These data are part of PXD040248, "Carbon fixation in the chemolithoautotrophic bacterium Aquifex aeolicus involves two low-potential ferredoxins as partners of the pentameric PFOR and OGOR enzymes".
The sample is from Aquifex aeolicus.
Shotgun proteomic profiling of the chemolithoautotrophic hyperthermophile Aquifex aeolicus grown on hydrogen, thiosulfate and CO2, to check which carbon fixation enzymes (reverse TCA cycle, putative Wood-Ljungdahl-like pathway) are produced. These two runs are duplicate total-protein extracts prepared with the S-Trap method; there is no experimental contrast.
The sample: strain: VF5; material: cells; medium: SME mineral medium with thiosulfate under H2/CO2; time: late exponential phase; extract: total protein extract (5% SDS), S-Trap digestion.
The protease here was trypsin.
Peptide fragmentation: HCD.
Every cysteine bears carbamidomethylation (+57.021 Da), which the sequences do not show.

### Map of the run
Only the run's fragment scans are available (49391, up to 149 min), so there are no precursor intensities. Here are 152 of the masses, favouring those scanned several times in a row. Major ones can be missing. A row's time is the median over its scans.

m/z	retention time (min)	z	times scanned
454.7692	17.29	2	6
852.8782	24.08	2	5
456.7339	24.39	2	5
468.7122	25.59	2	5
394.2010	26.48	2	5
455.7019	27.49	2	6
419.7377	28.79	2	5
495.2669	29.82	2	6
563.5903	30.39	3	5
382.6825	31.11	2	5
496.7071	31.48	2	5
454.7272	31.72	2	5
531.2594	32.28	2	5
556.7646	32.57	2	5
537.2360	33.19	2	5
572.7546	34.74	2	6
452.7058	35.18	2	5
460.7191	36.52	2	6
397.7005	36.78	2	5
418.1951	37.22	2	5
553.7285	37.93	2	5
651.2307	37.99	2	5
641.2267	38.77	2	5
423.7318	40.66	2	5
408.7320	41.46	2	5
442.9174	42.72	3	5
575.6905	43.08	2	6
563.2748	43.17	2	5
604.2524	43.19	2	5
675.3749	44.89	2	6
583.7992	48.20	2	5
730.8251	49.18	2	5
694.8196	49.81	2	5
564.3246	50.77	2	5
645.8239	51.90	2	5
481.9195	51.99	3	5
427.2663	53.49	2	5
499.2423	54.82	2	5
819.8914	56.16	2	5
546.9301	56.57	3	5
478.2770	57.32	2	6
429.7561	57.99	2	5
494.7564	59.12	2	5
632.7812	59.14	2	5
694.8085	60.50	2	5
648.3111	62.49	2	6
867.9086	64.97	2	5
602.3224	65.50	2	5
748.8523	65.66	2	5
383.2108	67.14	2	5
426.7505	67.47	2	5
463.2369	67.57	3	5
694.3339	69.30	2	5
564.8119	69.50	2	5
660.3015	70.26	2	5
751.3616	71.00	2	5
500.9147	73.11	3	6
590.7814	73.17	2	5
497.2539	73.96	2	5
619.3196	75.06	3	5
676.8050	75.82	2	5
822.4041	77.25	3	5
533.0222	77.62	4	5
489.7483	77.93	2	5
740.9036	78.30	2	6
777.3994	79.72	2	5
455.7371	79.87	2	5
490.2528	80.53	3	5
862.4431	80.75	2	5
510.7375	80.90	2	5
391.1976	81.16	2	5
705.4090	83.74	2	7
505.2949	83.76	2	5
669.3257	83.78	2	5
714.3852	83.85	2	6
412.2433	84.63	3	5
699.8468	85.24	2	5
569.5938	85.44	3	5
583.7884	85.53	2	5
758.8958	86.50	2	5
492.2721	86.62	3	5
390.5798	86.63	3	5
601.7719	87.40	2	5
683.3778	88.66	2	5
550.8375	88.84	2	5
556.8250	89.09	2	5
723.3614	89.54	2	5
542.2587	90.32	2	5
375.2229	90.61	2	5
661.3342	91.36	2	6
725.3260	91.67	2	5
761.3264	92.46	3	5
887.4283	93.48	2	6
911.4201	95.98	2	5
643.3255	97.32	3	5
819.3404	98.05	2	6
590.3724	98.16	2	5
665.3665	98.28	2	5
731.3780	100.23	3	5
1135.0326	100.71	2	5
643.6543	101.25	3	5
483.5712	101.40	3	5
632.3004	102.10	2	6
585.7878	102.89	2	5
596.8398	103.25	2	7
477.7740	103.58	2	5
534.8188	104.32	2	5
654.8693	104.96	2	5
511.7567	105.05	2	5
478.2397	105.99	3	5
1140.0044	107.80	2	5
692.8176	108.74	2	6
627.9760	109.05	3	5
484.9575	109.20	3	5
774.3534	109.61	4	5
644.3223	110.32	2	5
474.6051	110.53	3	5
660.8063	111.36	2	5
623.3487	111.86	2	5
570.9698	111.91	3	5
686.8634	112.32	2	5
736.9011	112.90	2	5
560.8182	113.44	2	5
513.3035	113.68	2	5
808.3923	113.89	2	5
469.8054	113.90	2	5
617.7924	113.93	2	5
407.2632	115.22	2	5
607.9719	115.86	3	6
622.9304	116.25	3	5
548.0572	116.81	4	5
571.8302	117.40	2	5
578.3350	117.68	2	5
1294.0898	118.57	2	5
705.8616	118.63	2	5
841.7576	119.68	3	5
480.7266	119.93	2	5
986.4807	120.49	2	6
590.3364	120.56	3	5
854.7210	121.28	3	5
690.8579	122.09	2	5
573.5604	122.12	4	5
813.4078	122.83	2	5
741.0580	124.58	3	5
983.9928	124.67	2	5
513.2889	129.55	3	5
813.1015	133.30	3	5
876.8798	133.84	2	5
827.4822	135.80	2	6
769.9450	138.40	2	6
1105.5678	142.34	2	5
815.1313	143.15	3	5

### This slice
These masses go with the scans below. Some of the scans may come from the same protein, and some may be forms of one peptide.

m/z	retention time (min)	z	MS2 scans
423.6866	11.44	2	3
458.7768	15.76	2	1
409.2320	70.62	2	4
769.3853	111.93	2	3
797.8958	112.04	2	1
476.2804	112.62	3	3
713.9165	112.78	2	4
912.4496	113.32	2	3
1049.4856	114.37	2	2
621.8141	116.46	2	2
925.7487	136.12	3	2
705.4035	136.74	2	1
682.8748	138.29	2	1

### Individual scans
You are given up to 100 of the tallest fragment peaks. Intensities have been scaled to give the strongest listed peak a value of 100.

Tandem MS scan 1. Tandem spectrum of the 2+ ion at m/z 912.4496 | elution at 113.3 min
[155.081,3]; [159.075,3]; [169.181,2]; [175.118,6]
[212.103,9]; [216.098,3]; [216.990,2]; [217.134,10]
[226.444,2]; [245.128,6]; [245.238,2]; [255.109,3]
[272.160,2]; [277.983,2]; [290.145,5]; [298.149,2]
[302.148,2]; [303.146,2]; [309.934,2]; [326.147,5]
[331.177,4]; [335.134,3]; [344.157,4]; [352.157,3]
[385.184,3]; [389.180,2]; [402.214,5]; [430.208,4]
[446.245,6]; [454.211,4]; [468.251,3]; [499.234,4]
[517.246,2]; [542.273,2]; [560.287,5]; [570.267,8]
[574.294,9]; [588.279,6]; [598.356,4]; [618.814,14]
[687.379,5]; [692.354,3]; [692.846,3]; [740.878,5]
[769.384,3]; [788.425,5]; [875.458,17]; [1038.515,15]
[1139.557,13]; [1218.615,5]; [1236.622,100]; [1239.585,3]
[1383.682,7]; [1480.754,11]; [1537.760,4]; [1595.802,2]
What each peak is: y1 +R = 175.118, y2 +D = 290.145, y5 +QGV = 574.294, y6 +L = 687.379, y7 +T = 788.425, y8 +S = 875.458, y9 +Y = 1038.515, y10 +T = 1139.557, y11 +P = 1236.622, y11^2 = 618.814, y12 +F = 1383.682, y12^2 = 692.354, y13 +P = 1480.754, y13^2 = 740.878, y14 +G = 1537.760, y14^2 = 769.384, b2 +AS = 159.075, b5 +AGG = 344.157, b7 +PF = 588.279, y11-H2O = 1218.615, b3-H2O = 212.103, b5-H2O = 326.147, b7-H2O = 570.267, internal-GP = 155.081, internal-SAG = 216.098, internal-PF-CO = 217.134, internal-PF = 245.128, internal-GPF = 302.148
Ranked matches: {"ASAGGPFPTYSTLQGVDR": "99%"}

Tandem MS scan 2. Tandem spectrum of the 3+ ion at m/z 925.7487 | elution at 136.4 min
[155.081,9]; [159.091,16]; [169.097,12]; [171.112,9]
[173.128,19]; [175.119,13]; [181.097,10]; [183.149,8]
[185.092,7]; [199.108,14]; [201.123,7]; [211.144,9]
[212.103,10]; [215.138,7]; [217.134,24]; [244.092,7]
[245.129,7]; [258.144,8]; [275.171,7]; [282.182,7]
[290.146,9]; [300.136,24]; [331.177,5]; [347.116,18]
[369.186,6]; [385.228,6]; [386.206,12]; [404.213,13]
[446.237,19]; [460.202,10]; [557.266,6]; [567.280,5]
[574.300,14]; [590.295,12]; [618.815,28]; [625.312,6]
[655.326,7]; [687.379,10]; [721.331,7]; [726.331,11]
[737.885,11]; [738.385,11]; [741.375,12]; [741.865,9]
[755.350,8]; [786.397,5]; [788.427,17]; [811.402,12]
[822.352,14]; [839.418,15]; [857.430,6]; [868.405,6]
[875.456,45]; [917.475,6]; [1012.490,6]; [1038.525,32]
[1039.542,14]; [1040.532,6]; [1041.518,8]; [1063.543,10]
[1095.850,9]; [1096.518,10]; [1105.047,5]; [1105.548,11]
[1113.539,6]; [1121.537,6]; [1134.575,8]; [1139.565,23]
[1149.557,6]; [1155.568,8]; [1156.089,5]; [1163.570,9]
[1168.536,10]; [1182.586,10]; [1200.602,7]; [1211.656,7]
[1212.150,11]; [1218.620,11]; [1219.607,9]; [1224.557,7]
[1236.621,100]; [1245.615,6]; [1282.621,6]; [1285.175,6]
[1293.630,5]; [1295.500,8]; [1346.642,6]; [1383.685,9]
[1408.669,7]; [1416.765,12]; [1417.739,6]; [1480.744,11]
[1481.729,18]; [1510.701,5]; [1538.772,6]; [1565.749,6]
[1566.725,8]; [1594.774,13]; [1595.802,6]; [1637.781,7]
Relative to scan 1, the neutral mass is about 951.34 Da heavier. Shared peaks include that scan's y7, y8, y9, y10, y11, y11^2, y12 and y13. Shifted by that mass: that scan's b5 to 1295.500 (b13 here).
What each peak is: y1 +R = 175.119, y2 +D = 290.146, y4 +GV = 446.237, y5 +Q = 574.300, y6 +L = 687.379, y7 +T = 788.427, y8 +S = 875.456, y9 +Y = 1038.525, y10 +T = 1139.565, y11 +P = 1236.621, y11^2 = 618.815, y12 +F = 1383.685, y13 +P = 1480.744, y15 +GG = 1594.774, b2 +WC = 347.116, b3 +I = 460.202, b13 = 1295.500, y5-NH3 = 557.266, y7-NH3^2 = 386.206, y11-H2O = 1218.620, y11-NH3 = 1219.607, internal-GGP = 212.103, imm W = 159.091
Ranked matches: {"WCISMGGCASAGGPFPTYSTLQGVDR": "99%"}

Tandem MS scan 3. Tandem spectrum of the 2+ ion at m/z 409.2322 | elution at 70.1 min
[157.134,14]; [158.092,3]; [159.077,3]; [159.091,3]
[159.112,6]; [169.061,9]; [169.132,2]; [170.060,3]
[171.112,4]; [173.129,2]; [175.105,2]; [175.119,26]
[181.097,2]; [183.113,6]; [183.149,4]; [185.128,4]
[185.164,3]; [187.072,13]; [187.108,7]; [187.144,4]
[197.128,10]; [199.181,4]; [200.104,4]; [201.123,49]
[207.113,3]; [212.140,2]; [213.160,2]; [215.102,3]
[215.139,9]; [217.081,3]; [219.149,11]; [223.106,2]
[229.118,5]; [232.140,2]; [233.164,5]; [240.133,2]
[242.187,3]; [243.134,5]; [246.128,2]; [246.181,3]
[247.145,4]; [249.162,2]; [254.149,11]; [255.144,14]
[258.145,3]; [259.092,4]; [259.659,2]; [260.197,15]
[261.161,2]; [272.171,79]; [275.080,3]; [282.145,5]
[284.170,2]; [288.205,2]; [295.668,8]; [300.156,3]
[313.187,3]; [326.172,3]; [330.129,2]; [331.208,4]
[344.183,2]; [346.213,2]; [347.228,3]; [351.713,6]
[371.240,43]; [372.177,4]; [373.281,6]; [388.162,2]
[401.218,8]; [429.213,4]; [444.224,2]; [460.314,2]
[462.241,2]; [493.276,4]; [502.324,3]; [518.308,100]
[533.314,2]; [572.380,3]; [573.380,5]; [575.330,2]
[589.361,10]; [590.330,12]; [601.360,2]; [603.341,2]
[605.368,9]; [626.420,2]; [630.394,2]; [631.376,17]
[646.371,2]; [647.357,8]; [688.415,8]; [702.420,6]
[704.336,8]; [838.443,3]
What each peak is: y1 +R = 175.119, y2 +P = 272.171, y3 +V = 371.240, y4 +F = 518.308, y4^2 = 259.659, y6 +GI = 688.415, b2 +EG = 187.072, b3 +I = 300.156, y1-NH3 = 158.092, y2-NH3 = 255.144, b2-H2O = 169.061, b3-H2O = 282.145, b4-H2O = 429.213, a2 = 159.077, internal-VP-CO = 169.132, internal-GI = 171.112, internal-VP = 197.128, internal-FV-CO = 219.149, internal-IF-CO = 233.164, internal-FV = 247.145, internal-IF = 261.161
Ranked matches: {"EGIFVPR": "99%"}

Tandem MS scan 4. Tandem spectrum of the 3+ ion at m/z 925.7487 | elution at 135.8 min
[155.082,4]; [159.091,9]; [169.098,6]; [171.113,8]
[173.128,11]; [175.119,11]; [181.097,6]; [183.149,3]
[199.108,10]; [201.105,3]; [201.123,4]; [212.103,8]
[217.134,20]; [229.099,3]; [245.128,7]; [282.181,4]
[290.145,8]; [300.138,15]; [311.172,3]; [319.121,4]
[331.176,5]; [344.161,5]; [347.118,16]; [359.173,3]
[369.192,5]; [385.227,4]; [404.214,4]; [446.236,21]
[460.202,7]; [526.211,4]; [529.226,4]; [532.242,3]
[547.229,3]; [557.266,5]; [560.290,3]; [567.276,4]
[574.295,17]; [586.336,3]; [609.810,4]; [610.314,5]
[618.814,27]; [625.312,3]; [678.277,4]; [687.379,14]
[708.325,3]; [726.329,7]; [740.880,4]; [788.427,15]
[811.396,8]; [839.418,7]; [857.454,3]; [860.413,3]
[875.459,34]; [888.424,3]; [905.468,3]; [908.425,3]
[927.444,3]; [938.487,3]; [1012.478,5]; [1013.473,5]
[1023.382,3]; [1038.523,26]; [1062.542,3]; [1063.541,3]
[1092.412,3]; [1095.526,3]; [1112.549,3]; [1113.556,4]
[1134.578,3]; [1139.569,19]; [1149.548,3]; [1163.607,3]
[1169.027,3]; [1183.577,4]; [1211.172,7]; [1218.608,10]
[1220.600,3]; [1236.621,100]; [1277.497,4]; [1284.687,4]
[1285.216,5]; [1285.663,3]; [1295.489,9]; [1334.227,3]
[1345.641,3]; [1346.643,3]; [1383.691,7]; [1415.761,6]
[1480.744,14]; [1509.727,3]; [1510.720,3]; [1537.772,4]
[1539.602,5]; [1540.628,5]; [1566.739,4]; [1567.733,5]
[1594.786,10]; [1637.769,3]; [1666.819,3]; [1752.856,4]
Same precursor as scan 2. The peaks in common include that scan's y8, y9, y10, y11, y11^2, y12, y13 and y15.
What each peak is: y1 +R = 175.119, y2 +D = 290.145, y4 +GV = 446.236, y5 +Q = 574.295, y6 +L = 687.379, y7 +T = 788.427, y8 +S = 875.459, y9 +Y = 1038.523, y10 +T = 1139.569, y11 +P = 1236.621, y11^2 = 618.814, y12 +F = 1383.691, y13 +P = 1480.744, y13^2 = 740.880, y14 +G = 1537.772, y15 +G = 1594.786, y17 +SA = 1752.856, b2 +WC = 347.118, b3 +I = 460.202, b4 +S = 547.229, b5 +M = 678.277, b9 = 1023.382, b13 = 1295.489, y5-NH3 = 557.266, y8-H2O = 857.454, y11-H2O = 1218.608, y11-H2O^2 = 609.810, b4-H2O = 529.226, b10-H2O = 1092.412, b13-H2O = 1277.497, a2 = 319.121, internal-GP = 155.082, internal-PT-CO = 171.113, internal-IS-CO = 173.128, internal-PT-H2O = 181.097, internal-PT = 199.108, internal-IS = 201.123, internal-GGP = 212.103, internal-PF-CO = 217.134, internal-PF = 245.128, internal-GGPF = 359.173, imm W = 159.091, y11-H2O^2 M+1 = 610.314
Ranked matches: {"WCISMGGCASAGGPFPTYSTLQGVDR": "99%"}

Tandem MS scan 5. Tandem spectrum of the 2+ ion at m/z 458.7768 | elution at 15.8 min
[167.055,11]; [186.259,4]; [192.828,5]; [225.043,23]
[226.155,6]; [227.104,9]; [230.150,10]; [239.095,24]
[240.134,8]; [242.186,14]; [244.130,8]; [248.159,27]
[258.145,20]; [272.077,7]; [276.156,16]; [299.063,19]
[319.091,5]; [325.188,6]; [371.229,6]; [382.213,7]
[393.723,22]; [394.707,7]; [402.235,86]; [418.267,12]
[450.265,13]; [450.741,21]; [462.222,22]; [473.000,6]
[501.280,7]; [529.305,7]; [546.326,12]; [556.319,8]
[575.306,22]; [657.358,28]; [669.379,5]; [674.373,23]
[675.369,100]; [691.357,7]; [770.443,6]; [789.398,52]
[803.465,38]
What each peak is: y2 +TK = 248.159, y4 +GI = 418.267, y5 +Q = 546.326, y6 +E = 675.369, y7 +K = 803.465, y7^2 = 402.235, b2 +IK = 242.186, b3 +E = 371.229, b7 = 770.443, y2-H2O = 230.150, y5-NH3 = 529.305, y6-H2O = 657.358, y7-NH3^2 = 393.723, parent-NH3^2 = 450.265, internal-KE-H2O = 240.134, internal-KE = 258.145
Ranked matches: {"IKEQGITK": "99%"}
Probably mixed in: KDVIGEEK (2+, m/z 459.25): b2 = 244.130, y2 = 276.156, y4 = 462.222, y5 = 575.306, y6 = 674.373, y7 = 789.398

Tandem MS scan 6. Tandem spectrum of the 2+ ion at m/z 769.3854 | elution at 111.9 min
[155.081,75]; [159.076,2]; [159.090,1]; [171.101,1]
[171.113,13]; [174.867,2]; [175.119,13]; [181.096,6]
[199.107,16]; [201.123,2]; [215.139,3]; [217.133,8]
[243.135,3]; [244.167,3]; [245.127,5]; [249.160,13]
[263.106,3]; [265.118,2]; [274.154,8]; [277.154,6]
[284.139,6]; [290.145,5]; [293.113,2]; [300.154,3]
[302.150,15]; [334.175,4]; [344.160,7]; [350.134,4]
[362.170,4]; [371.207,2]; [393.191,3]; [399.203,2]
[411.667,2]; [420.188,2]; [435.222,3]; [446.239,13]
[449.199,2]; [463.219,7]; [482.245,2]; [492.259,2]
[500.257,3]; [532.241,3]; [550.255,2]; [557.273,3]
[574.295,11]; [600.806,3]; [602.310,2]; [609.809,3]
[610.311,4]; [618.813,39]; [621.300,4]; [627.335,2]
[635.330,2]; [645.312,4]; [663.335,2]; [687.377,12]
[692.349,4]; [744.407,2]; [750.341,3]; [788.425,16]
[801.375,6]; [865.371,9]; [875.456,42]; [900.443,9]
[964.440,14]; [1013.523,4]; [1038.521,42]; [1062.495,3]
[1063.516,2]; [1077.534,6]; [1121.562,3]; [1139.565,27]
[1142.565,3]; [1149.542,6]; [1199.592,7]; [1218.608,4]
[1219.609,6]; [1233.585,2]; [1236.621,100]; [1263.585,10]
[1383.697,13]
Relative to scan 1, this peptide measures about 286.13 Da lighter. Shared peaks include that scan's y7, y8, y9, y10, y11, y11^2, y12 and y12^2. Shifted by that mass: scan 1's b7 to 302.150 (b3 here).
What each peak is: y1 +R = 175.119, y2 +D = 290.145, y4 +GV = 446.239, y5 +Q = 574.295, y6 +L = 687.377, y7 +T = 788.425, y8 +S = 875.456, y9 +Y = 1038.521, y10 +T = 1139.565, y11 +P = 1236.621, y11^2 = 618.813, y12 +F = 1383.697, y12^2 = 692.349, b2 +GP = 155.081, b3 +F = 302.150, b4 +P = 399.203, b7 +TYS = 750.341, y3-H2O = 371.207, y5-NH3 = 557.273, y10-H2O = 1121.562, y11-H2O = 1218.608, y11-H2O^2 = 609.809, b3-H2O = 284.139, b5-H2O = 482.245, a3 = 274.154, internal-PT-CO = 171.113, internal-PT-H2O = 181.096, internal-PT = 199.107, internal-TL = 215.139, internal-PF-CO = 217.133, internal-PF = 245.127, internal-TY = 265.118, internal-PTY-H2O = 344.160, internal-PTY = 362.170, internal-PTYS = 449.199, internal-PTYSTL = 663.335, y11-H2O^2 M+1 = 610.311, y11-H2O M+1 = 1219.609
Ranked matches: {"GPFPTYSTLQGVDR": "99%"}

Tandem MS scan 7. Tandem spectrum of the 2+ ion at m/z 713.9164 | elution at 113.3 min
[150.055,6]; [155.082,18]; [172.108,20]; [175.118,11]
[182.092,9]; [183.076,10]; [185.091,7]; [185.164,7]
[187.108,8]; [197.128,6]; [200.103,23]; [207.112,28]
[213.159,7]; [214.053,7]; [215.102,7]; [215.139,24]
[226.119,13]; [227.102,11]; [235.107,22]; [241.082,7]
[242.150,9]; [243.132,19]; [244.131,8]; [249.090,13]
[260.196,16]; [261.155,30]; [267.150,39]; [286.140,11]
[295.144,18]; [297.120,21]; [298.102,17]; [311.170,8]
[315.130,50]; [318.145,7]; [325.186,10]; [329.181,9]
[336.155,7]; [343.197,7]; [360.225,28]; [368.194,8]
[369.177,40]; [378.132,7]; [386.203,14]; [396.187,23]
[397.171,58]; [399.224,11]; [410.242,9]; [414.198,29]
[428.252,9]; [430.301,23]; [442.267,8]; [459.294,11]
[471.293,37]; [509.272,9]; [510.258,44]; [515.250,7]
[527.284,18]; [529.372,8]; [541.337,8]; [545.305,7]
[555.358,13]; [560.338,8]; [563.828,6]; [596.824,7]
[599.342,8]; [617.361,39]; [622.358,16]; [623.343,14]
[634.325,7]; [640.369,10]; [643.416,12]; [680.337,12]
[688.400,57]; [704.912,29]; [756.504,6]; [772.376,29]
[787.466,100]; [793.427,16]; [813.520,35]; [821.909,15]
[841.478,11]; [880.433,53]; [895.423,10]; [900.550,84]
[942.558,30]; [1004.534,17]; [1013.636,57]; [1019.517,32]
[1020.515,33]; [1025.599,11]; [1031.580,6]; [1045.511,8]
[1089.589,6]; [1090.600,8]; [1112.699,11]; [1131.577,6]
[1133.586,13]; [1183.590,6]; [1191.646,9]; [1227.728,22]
What each peak is: y2 +NK = 261.155, y3 +V = 360.225, y4 +V = 459.294, y5 +T = 560.338, y6 +G = 617.361, y7 +A = 688.400, y8 +V = 787.466, y9 +I = 900.550, y10 +L = 1013.636, y11 +V = 1112.699, y12 +D = 1227.728, b2 +QA = 200.103, b3 +D = 315.130, b4 +V = 414.198, b5 +L = 527.284, b6 +I = 640.369, y2-NH3 = 244.131, y3-NH3 = 343.197, y4-NH3 = 442.267, y6-H2O = 599.342, b2-H2O = 182.092, b2-NH3 = 183.076, b3-H2O = 297.120, b3-NH3 = 298.102, b4-H2O = 396.187, b4-NH3 = 397.171, b5-H2O = 509.272, b5-NH3 = 510.258, b6-H2O = 622.358, b6-NH3 = 623.343, a2 = 172.108, a4 = 386.203, parent-H2O^2 = 704.912, internal-VL-CO = 185.164, internal-DV-CO = 187.108, internal-VL = 213.159, internal-DV = 215.102, internal-ADV = 286.140, internal-VAGT = 329.181, internal-ADVL = 399.224
Ranked matches: {"QADVLIVAGTVVNK": "99%"}

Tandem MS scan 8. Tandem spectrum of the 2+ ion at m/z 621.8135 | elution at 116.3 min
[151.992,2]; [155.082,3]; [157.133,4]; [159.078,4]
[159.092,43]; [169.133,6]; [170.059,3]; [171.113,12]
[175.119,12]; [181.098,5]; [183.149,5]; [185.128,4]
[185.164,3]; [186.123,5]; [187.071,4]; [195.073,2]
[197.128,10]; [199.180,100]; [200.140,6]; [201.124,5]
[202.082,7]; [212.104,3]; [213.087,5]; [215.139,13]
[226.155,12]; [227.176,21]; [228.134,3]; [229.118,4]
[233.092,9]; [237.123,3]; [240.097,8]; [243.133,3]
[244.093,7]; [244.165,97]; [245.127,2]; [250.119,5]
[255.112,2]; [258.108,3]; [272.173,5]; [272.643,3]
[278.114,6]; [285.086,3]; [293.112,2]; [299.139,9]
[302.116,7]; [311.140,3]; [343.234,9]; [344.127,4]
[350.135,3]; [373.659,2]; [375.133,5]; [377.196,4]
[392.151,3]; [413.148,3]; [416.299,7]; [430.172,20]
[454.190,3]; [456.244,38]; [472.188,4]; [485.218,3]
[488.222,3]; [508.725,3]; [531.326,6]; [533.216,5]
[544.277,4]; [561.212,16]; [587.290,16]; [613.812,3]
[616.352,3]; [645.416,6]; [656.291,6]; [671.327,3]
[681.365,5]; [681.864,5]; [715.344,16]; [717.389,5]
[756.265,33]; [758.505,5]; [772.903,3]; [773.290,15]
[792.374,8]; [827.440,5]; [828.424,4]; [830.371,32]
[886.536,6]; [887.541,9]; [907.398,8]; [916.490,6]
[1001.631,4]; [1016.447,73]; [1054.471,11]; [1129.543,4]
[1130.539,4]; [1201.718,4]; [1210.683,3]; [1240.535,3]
What each peak is: y2 +PK = 244.165, y4 +PD = 456.244, y5 +M = 587.290, y6 +Q = 715.344, y7 +D = 830.371, y8 +W = 1016.447, y8^2 = 508.725, y9 +I = 1129.543, b2 +LI = 227.176, y2-H2O = 226.155, a2 = 199.180, internal-PD = 213.087, internal-DQ = 244.093, internal-WD = 302.116, internal-MPD = 344.127, internal-DQM = 375.133, internal-WDQ = 430.172, internal-DQMP = 472.188, internal-WDQM = 561.212, imm W = 159.092, y9 M+1 = 1130.539
Ranked matches: {"LIWDQMPDPK": "99%"}

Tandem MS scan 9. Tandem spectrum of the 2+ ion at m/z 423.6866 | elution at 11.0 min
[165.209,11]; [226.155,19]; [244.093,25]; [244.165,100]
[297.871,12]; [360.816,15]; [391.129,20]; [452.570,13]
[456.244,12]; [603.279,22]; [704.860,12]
What each peak is: y2 +PK = 244.165, y4 +PD = 456.244, y5 +M(ox) = 603.279, b2 +DQ = 244.093, b3 +M(ox) = 391.129, y2-H2O = 226.155
Ranked matches: {"DQM(ox)PDPK": "98%"}

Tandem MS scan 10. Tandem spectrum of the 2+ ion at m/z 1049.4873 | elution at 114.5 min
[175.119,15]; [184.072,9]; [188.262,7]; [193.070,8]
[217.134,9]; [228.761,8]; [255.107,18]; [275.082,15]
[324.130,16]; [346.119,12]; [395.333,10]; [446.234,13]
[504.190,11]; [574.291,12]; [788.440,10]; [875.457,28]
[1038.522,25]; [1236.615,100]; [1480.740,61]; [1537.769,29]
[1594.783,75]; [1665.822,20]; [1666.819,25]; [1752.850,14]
Relative to scan 1, this peptide measures about 274.08 Da heavier. Recurring here: that scan's y1, y5, y7, y8, y9, y11, y13 and y14.
What each peak is: y1 +R = 175.119, y4 +GVD = 446.234, y5 +Q = 574.291, y7 +TL = 788.440, y8 +S = 875.457, y9 +Y = 1038.522, y11 +PT = 1236.615, y13 +PF = 1480.740, y14 +G = 1537.769, y15 +G = 1594.783, y16 +A = 1665.822, y17 +S = 1752.850, b3 +GGC = 275.082, b4 +A = 346.119, b6 +SA = 504.190, y16 M+1 = 1666.819
Ranked matches: {"GGCASAGGPFPTYSTLQGVDR": "99%"}

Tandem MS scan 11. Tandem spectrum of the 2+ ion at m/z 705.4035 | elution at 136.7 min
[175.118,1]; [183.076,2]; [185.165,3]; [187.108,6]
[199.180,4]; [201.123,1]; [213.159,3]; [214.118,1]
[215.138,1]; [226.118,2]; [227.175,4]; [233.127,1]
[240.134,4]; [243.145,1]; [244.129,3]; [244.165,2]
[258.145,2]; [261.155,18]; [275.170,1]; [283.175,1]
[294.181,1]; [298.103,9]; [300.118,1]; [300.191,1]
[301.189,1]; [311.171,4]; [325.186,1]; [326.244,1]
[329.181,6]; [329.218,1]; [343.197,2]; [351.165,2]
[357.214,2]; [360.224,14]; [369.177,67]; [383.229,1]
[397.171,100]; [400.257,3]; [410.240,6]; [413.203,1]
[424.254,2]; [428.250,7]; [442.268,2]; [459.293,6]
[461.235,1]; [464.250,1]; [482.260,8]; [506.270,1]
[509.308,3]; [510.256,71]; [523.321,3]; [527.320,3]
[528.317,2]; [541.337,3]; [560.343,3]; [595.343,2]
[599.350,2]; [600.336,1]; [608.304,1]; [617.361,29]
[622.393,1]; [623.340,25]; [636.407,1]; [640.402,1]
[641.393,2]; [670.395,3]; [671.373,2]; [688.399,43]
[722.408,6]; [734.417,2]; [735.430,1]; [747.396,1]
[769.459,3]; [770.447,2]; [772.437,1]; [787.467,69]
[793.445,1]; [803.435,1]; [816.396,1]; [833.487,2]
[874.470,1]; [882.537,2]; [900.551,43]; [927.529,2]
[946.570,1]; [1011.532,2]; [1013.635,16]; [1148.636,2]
Relative to scan 7, the neutral mass is about 17.03 Da lighter. Shared peaks include that scan's y3, y4, y5, y6, y7, y8, y9 and y10. Moved by the same mass: scan 7's b2 to 183.076, b3 to 298.103, b4 to 397.171, b5 to 510.256, b6 to 623.340.
What each peak is: y2 +NK = 261.155, y3 +V = 360.224, y4 +V = 459.293, y5 +T = 560.343, y6 +G = 617.361, y7 +A = 688.399, y8 +V = 787.467, y9 +I = 900.551, y10 +L = 1013.635, b2 +(pyro)-QA = 183.076, b3 +D = 298.103, b4 +V = 397.171, b5 +L = 510.256, b6 +I = 623.340, b7 +V = 722.408, b8 +A = 793.445, y2-H2O = 243.145, y2-NH3 = 244.129, y3-NH3 = 343.197, y4-NH3 = 442.268, y6-H2O = 599.350, y6-NH3 = 600.336, y7-NH3 = 671.373, y8-H2O = 769.459, y8-NH3 = 770.447, y9-H2O = 882.537, a4 = 369.177, a5 = 482.260, a6 = 595.343, internal-VL-CO = 185.165, internal-LI-CO = 199.180, internal-TV = 201.123, internal-VL = 213.159, internal-VN = 214.118, internal-LI = 227.175, internal-GTV-H2O = 240.134, internal-GTV = 258.145, internal-TVV = 300.191, internal-VLI = 326.244, internal-VAGT = 329.181, internal-GTVV = 357.214
Ranked matches: {"(pyro)-QADVLIVAGTVVNK": "99%"}

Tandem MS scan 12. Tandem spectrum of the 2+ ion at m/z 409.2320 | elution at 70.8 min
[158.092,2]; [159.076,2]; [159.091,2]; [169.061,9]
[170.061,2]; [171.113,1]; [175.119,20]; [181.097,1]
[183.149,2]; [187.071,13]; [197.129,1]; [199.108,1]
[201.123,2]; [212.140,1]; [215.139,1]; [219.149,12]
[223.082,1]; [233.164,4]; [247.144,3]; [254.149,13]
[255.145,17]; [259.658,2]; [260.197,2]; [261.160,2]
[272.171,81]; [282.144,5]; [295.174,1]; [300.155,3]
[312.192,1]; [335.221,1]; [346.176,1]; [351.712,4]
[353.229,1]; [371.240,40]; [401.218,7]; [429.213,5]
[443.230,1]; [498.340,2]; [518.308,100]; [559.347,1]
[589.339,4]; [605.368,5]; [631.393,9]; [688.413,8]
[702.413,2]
The same precursor as scan 3. Shared peaks include that scan's b2, b3, y1, y2, y3, y4, y4^2 and y6.
What each peak is: y1 +R = 175.119, y2 +P = 272.171, y3 +V = 371.240, y4 +F = 518.308, y4^2 = 259.658, y5 +I = 631.393, y6 +G = 688.413, b2 +EG = 187.071, b3 +I = 300.155, y1-NH3 = 158.092, y2-NH3 = 255.145, y3-H2O = 353.229, b2-H2O = 169.061, b3-H2O = 282.144, b4-H2O = 429.213, a2 = 159.076, internal-GI = 171.113, internal-VP = 197.129, internal-FV-CO = 219.149, internal-IF-CO = 233.164, internal-FV = 247.144, internal-IF = 261.160
Ranked matches: {"EGIFVPR": "99%"}

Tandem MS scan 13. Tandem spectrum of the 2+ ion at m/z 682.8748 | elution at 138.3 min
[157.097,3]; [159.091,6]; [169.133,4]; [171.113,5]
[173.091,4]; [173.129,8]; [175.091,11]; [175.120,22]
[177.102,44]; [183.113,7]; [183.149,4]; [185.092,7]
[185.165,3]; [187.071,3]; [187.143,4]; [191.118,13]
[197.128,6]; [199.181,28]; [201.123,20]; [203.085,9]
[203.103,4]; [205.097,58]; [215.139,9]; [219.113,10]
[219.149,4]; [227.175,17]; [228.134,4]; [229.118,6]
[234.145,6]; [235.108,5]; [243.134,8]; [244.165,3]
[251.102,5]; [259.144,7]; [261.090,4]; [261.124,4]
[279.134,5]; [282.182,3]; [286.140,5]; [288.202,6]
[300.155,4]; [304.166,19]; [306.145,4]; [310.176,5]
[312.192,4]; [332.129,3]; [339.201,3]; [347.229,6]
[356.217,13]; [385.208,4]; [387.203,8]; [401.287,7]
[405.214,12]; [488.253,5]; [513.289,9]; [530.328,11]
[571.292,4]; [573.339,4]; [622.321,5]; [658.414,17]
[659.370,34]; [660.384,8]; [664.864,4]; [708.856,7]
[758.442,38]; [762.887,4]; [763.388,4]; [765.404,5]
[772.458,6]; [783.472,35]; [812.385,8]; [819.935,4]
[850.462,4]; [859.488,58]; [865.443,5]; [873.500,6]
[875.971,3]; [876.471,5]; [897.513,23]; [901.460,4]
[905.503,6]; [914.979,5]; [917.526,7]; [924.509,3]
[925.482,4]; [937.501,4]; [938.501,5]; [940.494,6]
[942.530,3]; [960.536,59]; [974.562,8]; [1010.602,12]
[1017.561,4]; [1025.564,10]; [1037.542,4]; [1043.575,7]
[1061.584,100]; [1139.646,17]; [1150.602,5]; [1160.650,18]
What each peak is: y1 +R = 175.120, y2 +L = 288.202, y3 +L = 401.287, y4 +E = 530.328, y5 +E = 659.370, y6 +V = 758.442, y7 +T = 859.488, y8 +T = 960.536, y9 +T = 1061.584, y10 +V = 1160.650, b2 +GF = 205.097, b3 +V = 304.166, b4 +T = 405.214, y8-H2O = 942.530, y9-H2O = 1043.575, b4-H2O = 387.203, b5-H2O = 488.253, a2 = 177.102, internal-VT-CO = 173.129, internal-VT-H2O = 183.113, internal-TT-H2O = 185.092, internal-LL-CO = 199.181, internal-VT = 201.123, internal-TT = 203.103, internal-EL-CO = 215.139, internal-LL = 227.175, internal-VE = 229.118, internal-EL = 243.134, internal-ELL = 356.217
Ranked matches: {"GFVTTTVEELLR": "99%"}

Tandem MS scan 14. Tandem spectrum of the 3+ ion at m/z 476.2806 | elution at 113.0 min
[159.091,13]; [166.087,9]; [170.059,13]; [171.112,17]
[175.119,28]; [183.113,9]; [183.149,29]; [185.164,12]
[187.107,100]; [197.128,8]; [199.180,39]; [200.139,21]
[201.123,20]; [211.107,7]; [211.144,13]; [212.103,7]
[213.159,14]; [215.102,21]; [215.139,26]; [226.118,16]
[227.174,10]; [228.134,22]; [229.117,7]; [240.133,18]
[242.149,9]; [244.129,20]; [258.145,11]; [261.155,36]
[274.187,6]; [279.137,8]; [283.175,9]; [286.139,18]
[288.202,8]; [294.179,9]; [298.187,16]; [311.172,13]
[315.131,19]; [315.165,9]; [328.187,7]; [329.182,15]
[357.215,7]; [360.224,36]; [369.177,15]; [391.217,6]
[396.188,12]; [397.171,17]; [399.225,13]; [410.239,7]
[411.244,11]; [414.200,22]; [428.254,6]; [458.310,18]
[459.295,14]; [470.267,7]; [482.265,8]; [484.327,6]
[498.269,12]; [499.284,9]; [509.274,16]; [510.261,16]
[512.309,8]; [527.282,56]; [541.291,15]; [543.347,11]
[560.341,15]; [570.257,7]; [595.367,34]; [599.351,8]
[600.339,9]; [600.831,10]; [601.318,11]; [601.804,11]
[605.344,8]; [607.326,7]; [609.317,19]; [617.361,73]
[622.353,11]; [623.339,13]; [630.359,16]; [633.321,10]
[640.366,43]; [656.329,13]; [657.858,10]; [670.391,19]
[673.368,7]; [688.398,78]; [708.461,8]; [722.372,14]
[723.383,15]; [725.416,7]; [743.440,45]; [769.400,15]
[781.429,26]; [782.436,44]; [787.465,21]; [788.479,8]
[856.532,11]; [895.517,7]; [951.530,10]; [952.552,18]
Same neutral mass as scan 7, in a different charge state and at about the same time. The peaks in common include scan 7's b6, y2, y3, y4, y5, y6, y7 and y8.
What each peak is: y2 +NK = 261.155, y3 +V = 360.224, y4 +V = 459.295, y5 +T = 560.341, y6 +G = 617.361, y7 +A = 688.398, y8 +V = 787.465, b3 +QAD = 315.131, b4 +V = 414.200, b5 +L = 527.282, b6 +I = 640.366, y2-NH3 = 244.129, y6-H2O = 599.351, y6-NH3 = 600.339, y7-H2O = 670.391, b4-H2O = 396.188, b4-NH3 = 397.171, b5-H2O = 509.274, b5-NH3 = 510.261, b6-H2O = 622.353, b6-NH3 = 623.339, a5 = 499.284, internal-VAG = 228.134, internal-GTV-H2O = 240.133, internal-GTV = 258.145, internal-ADV = 286.139, internal-DVL = 328.187, internal-VAGT = 329.182, internal-GTVV = 357.215, internal-ADVL = 399.225
Ranked matches: {"QADVLIVAGTVVNK": "99%"}

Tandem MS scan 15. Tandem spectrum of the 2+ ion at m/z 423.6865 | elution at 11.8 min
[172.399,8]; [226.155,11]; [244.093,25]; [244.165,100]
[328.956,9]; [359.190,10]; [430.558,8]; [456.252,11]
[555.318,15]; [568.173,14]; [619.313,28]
Same precursor as scan 9. The peaks in common include that scan's b2, y2 and y4.
What each peak is: y2 +PK = 244.165, y3 +D = 359.190, y4 +P = 456.252, b2 +DQ = 244.093, y2-H2O = 226.155
Ranked matches: {"DQM(ox)PDPK": "99%"}

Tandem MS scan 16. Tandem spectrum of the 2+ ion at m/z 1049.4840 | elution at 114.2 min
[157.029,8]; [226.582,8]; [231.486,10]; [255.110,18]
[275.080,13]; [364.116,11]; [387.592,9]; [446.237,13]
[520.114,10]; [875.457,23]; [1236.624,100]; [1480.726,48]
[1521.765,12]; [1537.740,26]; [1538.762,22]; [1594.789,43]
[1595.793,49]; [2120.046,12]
The same precursor as scan 10 and at about the same time. Shared peaks include scan 10's b3, y4, y8, y11, y13, y14 and y15.
What each peak is: y4 = 446.237, y8 = 875.457, y11 +PTY = 1236.624, y13 +PF = 1480.726, y14 +G = 1537.740, y15 +G = 1594.789, b3 +GGC = 275.080, y15 M+1 = 1595.793
Ranked matches: {"GGCASAGGPFPTYSTLQGVDR": "90%"}

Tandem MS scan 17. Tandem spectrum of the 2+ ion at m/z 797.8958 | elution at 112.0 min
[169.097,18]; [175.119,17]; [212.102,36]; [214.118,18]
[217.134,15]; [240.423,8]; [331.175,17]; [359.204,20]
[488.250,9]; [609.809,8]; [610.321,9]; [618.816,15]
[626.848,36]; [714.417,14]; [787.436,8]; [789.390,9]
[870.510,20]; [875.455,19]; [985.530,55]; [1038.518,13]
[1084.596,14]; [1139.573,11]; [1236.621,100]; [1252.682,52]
Relative to scan 6, this peptide measures about 57.02 Da heavier. The peaks in common include scan 6's y1, y8, y9, y10, y11 and y11^2. Moved by the same mass: that scan's b2 to 212.102 (b3 here).
What each peak is: y1 +R = 175.119, y8 = 875.455, y9 +Y = 1038.518, y10 +T = 1139.573, y11 +P = 1236.621, y11^2 = 618.816, b3 +GGP = 212.102, y11-H2O^2 = 609.809, parent-NH3^2 = 789.390
Ranked matches: {"GGPFPTYSTLQGVDR": "90%"}

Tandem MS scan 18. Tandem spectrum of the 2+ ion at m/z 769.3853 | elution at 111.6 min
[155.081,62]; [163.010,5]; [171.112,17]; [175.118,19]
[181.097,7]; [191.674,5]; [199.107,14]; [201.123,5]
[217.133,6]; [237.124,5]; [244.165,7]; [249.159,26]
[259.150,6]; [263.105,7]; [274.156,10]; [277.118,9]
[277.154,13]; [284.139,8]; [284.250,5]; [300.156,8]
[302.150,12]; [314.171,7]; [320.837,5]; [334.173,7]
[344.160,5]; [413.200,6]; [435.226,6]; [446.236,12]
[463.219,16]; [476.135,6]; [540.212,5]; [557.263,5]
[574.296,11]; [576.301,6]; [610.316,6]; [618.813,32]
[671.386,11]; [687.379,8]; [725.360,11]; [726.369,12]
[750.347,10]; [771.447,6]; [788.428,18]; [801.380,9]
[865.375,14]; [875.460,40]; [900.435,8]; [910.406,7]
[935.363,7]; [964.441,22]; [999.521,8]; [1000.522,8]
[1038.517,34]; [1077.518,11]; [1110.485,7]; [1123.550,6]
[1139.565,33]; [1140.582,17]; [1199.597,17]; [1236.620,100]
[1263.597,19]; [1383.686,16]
The same precursor as scan 6 and at about the same time. Recurring here: that scan's y6, y7, y8, y9, y10, y11, y11^2 and y12.
What each peak is: y1 +R = 175.118, y4 +GVD = 446.236, y5 +Q = 574.296, y6 +L = 687.379, y7 +T = 788.428, y8 +S = 875.460, y9 +Y = 1038.517, y10 +T = 1139.565, y11 +P = 1236.620, y11^2 = 618.813, y12 +F = 1383.686, b2 +GP = 155.081, b3 +F = 302.150, b7 = 750.347, y5-NH3 = 557.263, b3-H2O = 284.139, a3 = 274.156, internal-PT-CO = 171.112, internal-PT-H2O = 181.097, internal-PT = 199.107
Ranked matches: {"GPFPTYSTLQGVDR": "99%"}

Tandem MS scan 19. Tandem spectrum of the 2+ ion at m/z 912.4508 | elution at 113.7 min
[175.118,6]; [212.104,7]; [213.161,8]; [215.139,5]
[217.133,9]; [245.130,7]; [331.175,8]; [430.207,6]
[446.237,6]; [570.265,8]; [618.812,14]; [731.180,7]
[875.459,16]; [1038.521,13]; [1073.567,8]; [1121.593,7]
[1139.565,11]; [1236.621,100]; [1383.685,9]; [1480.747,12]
Same precursor as scan 1 and at about the same time. The peaks in common include that scan's y1, y8, y9, y10, y11, y11^2, y12 and y13.
What each peak is: y1 +R = 175.118, y4 +GVD = 446.237, y8 = 875.459, y9 +Y = 1038.521, y10 +T = 1139.565, y11 +P = 1236.621, y11^2 = 618.812, y12 +F = 1383.685, y13 +P = 1480.747, b3-H2O = 212.104, b7-H2O = 570.265, internal-TL = 215.139, internal-PF-CO = 217.133, internal-PF = 245.130
Ranked matches: {"ASAGGPFPTYSTLQGVDR": "90%"}

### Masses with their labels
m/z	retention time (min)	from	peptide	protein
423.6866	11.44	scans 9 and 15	DQM(ox)PDPK	nuoB
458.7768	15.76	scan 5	IKEQGITK	nuoB
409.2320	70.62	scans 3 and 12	EGIFVPR	nuoB
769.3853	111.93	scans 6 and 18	GPFPTYSTLQGVDR	nuoB
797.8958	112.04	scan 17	GGPFPTYSTLQGVDR	nuoB
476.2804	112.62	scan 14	QADVLIVAGTVVNK	nuoB
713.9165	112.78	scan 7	QADVLIVAGTVVNK	nuoB
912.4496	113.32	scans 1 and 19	ASAGGPFPTYSTLQGVDR	nuoB
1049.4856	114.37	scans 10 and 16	GGCASAGGPFPTYSTLQGVDR	nuoB
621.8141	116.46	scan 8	LIWDQMPDPK	nuoB
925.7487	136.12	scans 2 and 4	WCISMGGCASAGGPFPTYSTLQGVDR	nuoB
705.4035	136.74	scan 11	(pyro)-QADVLIVAGTVVNK	nuoB
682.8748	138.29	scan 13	GFVTTTVEELLR	nuoB

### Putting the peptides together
- Scans 1, 2, 3, 4, 5, 6, 7, 8, 9, 10, 11, 12, 13, 14, 15, 16, 17, 18 and 19: 11 peptides of NADH-quinone oxidoreductase subunit B (nuoB, O67334). These scans cover residues 8-19, 63-76, 83-118, 147-154 and 169-175 of its 179 residues.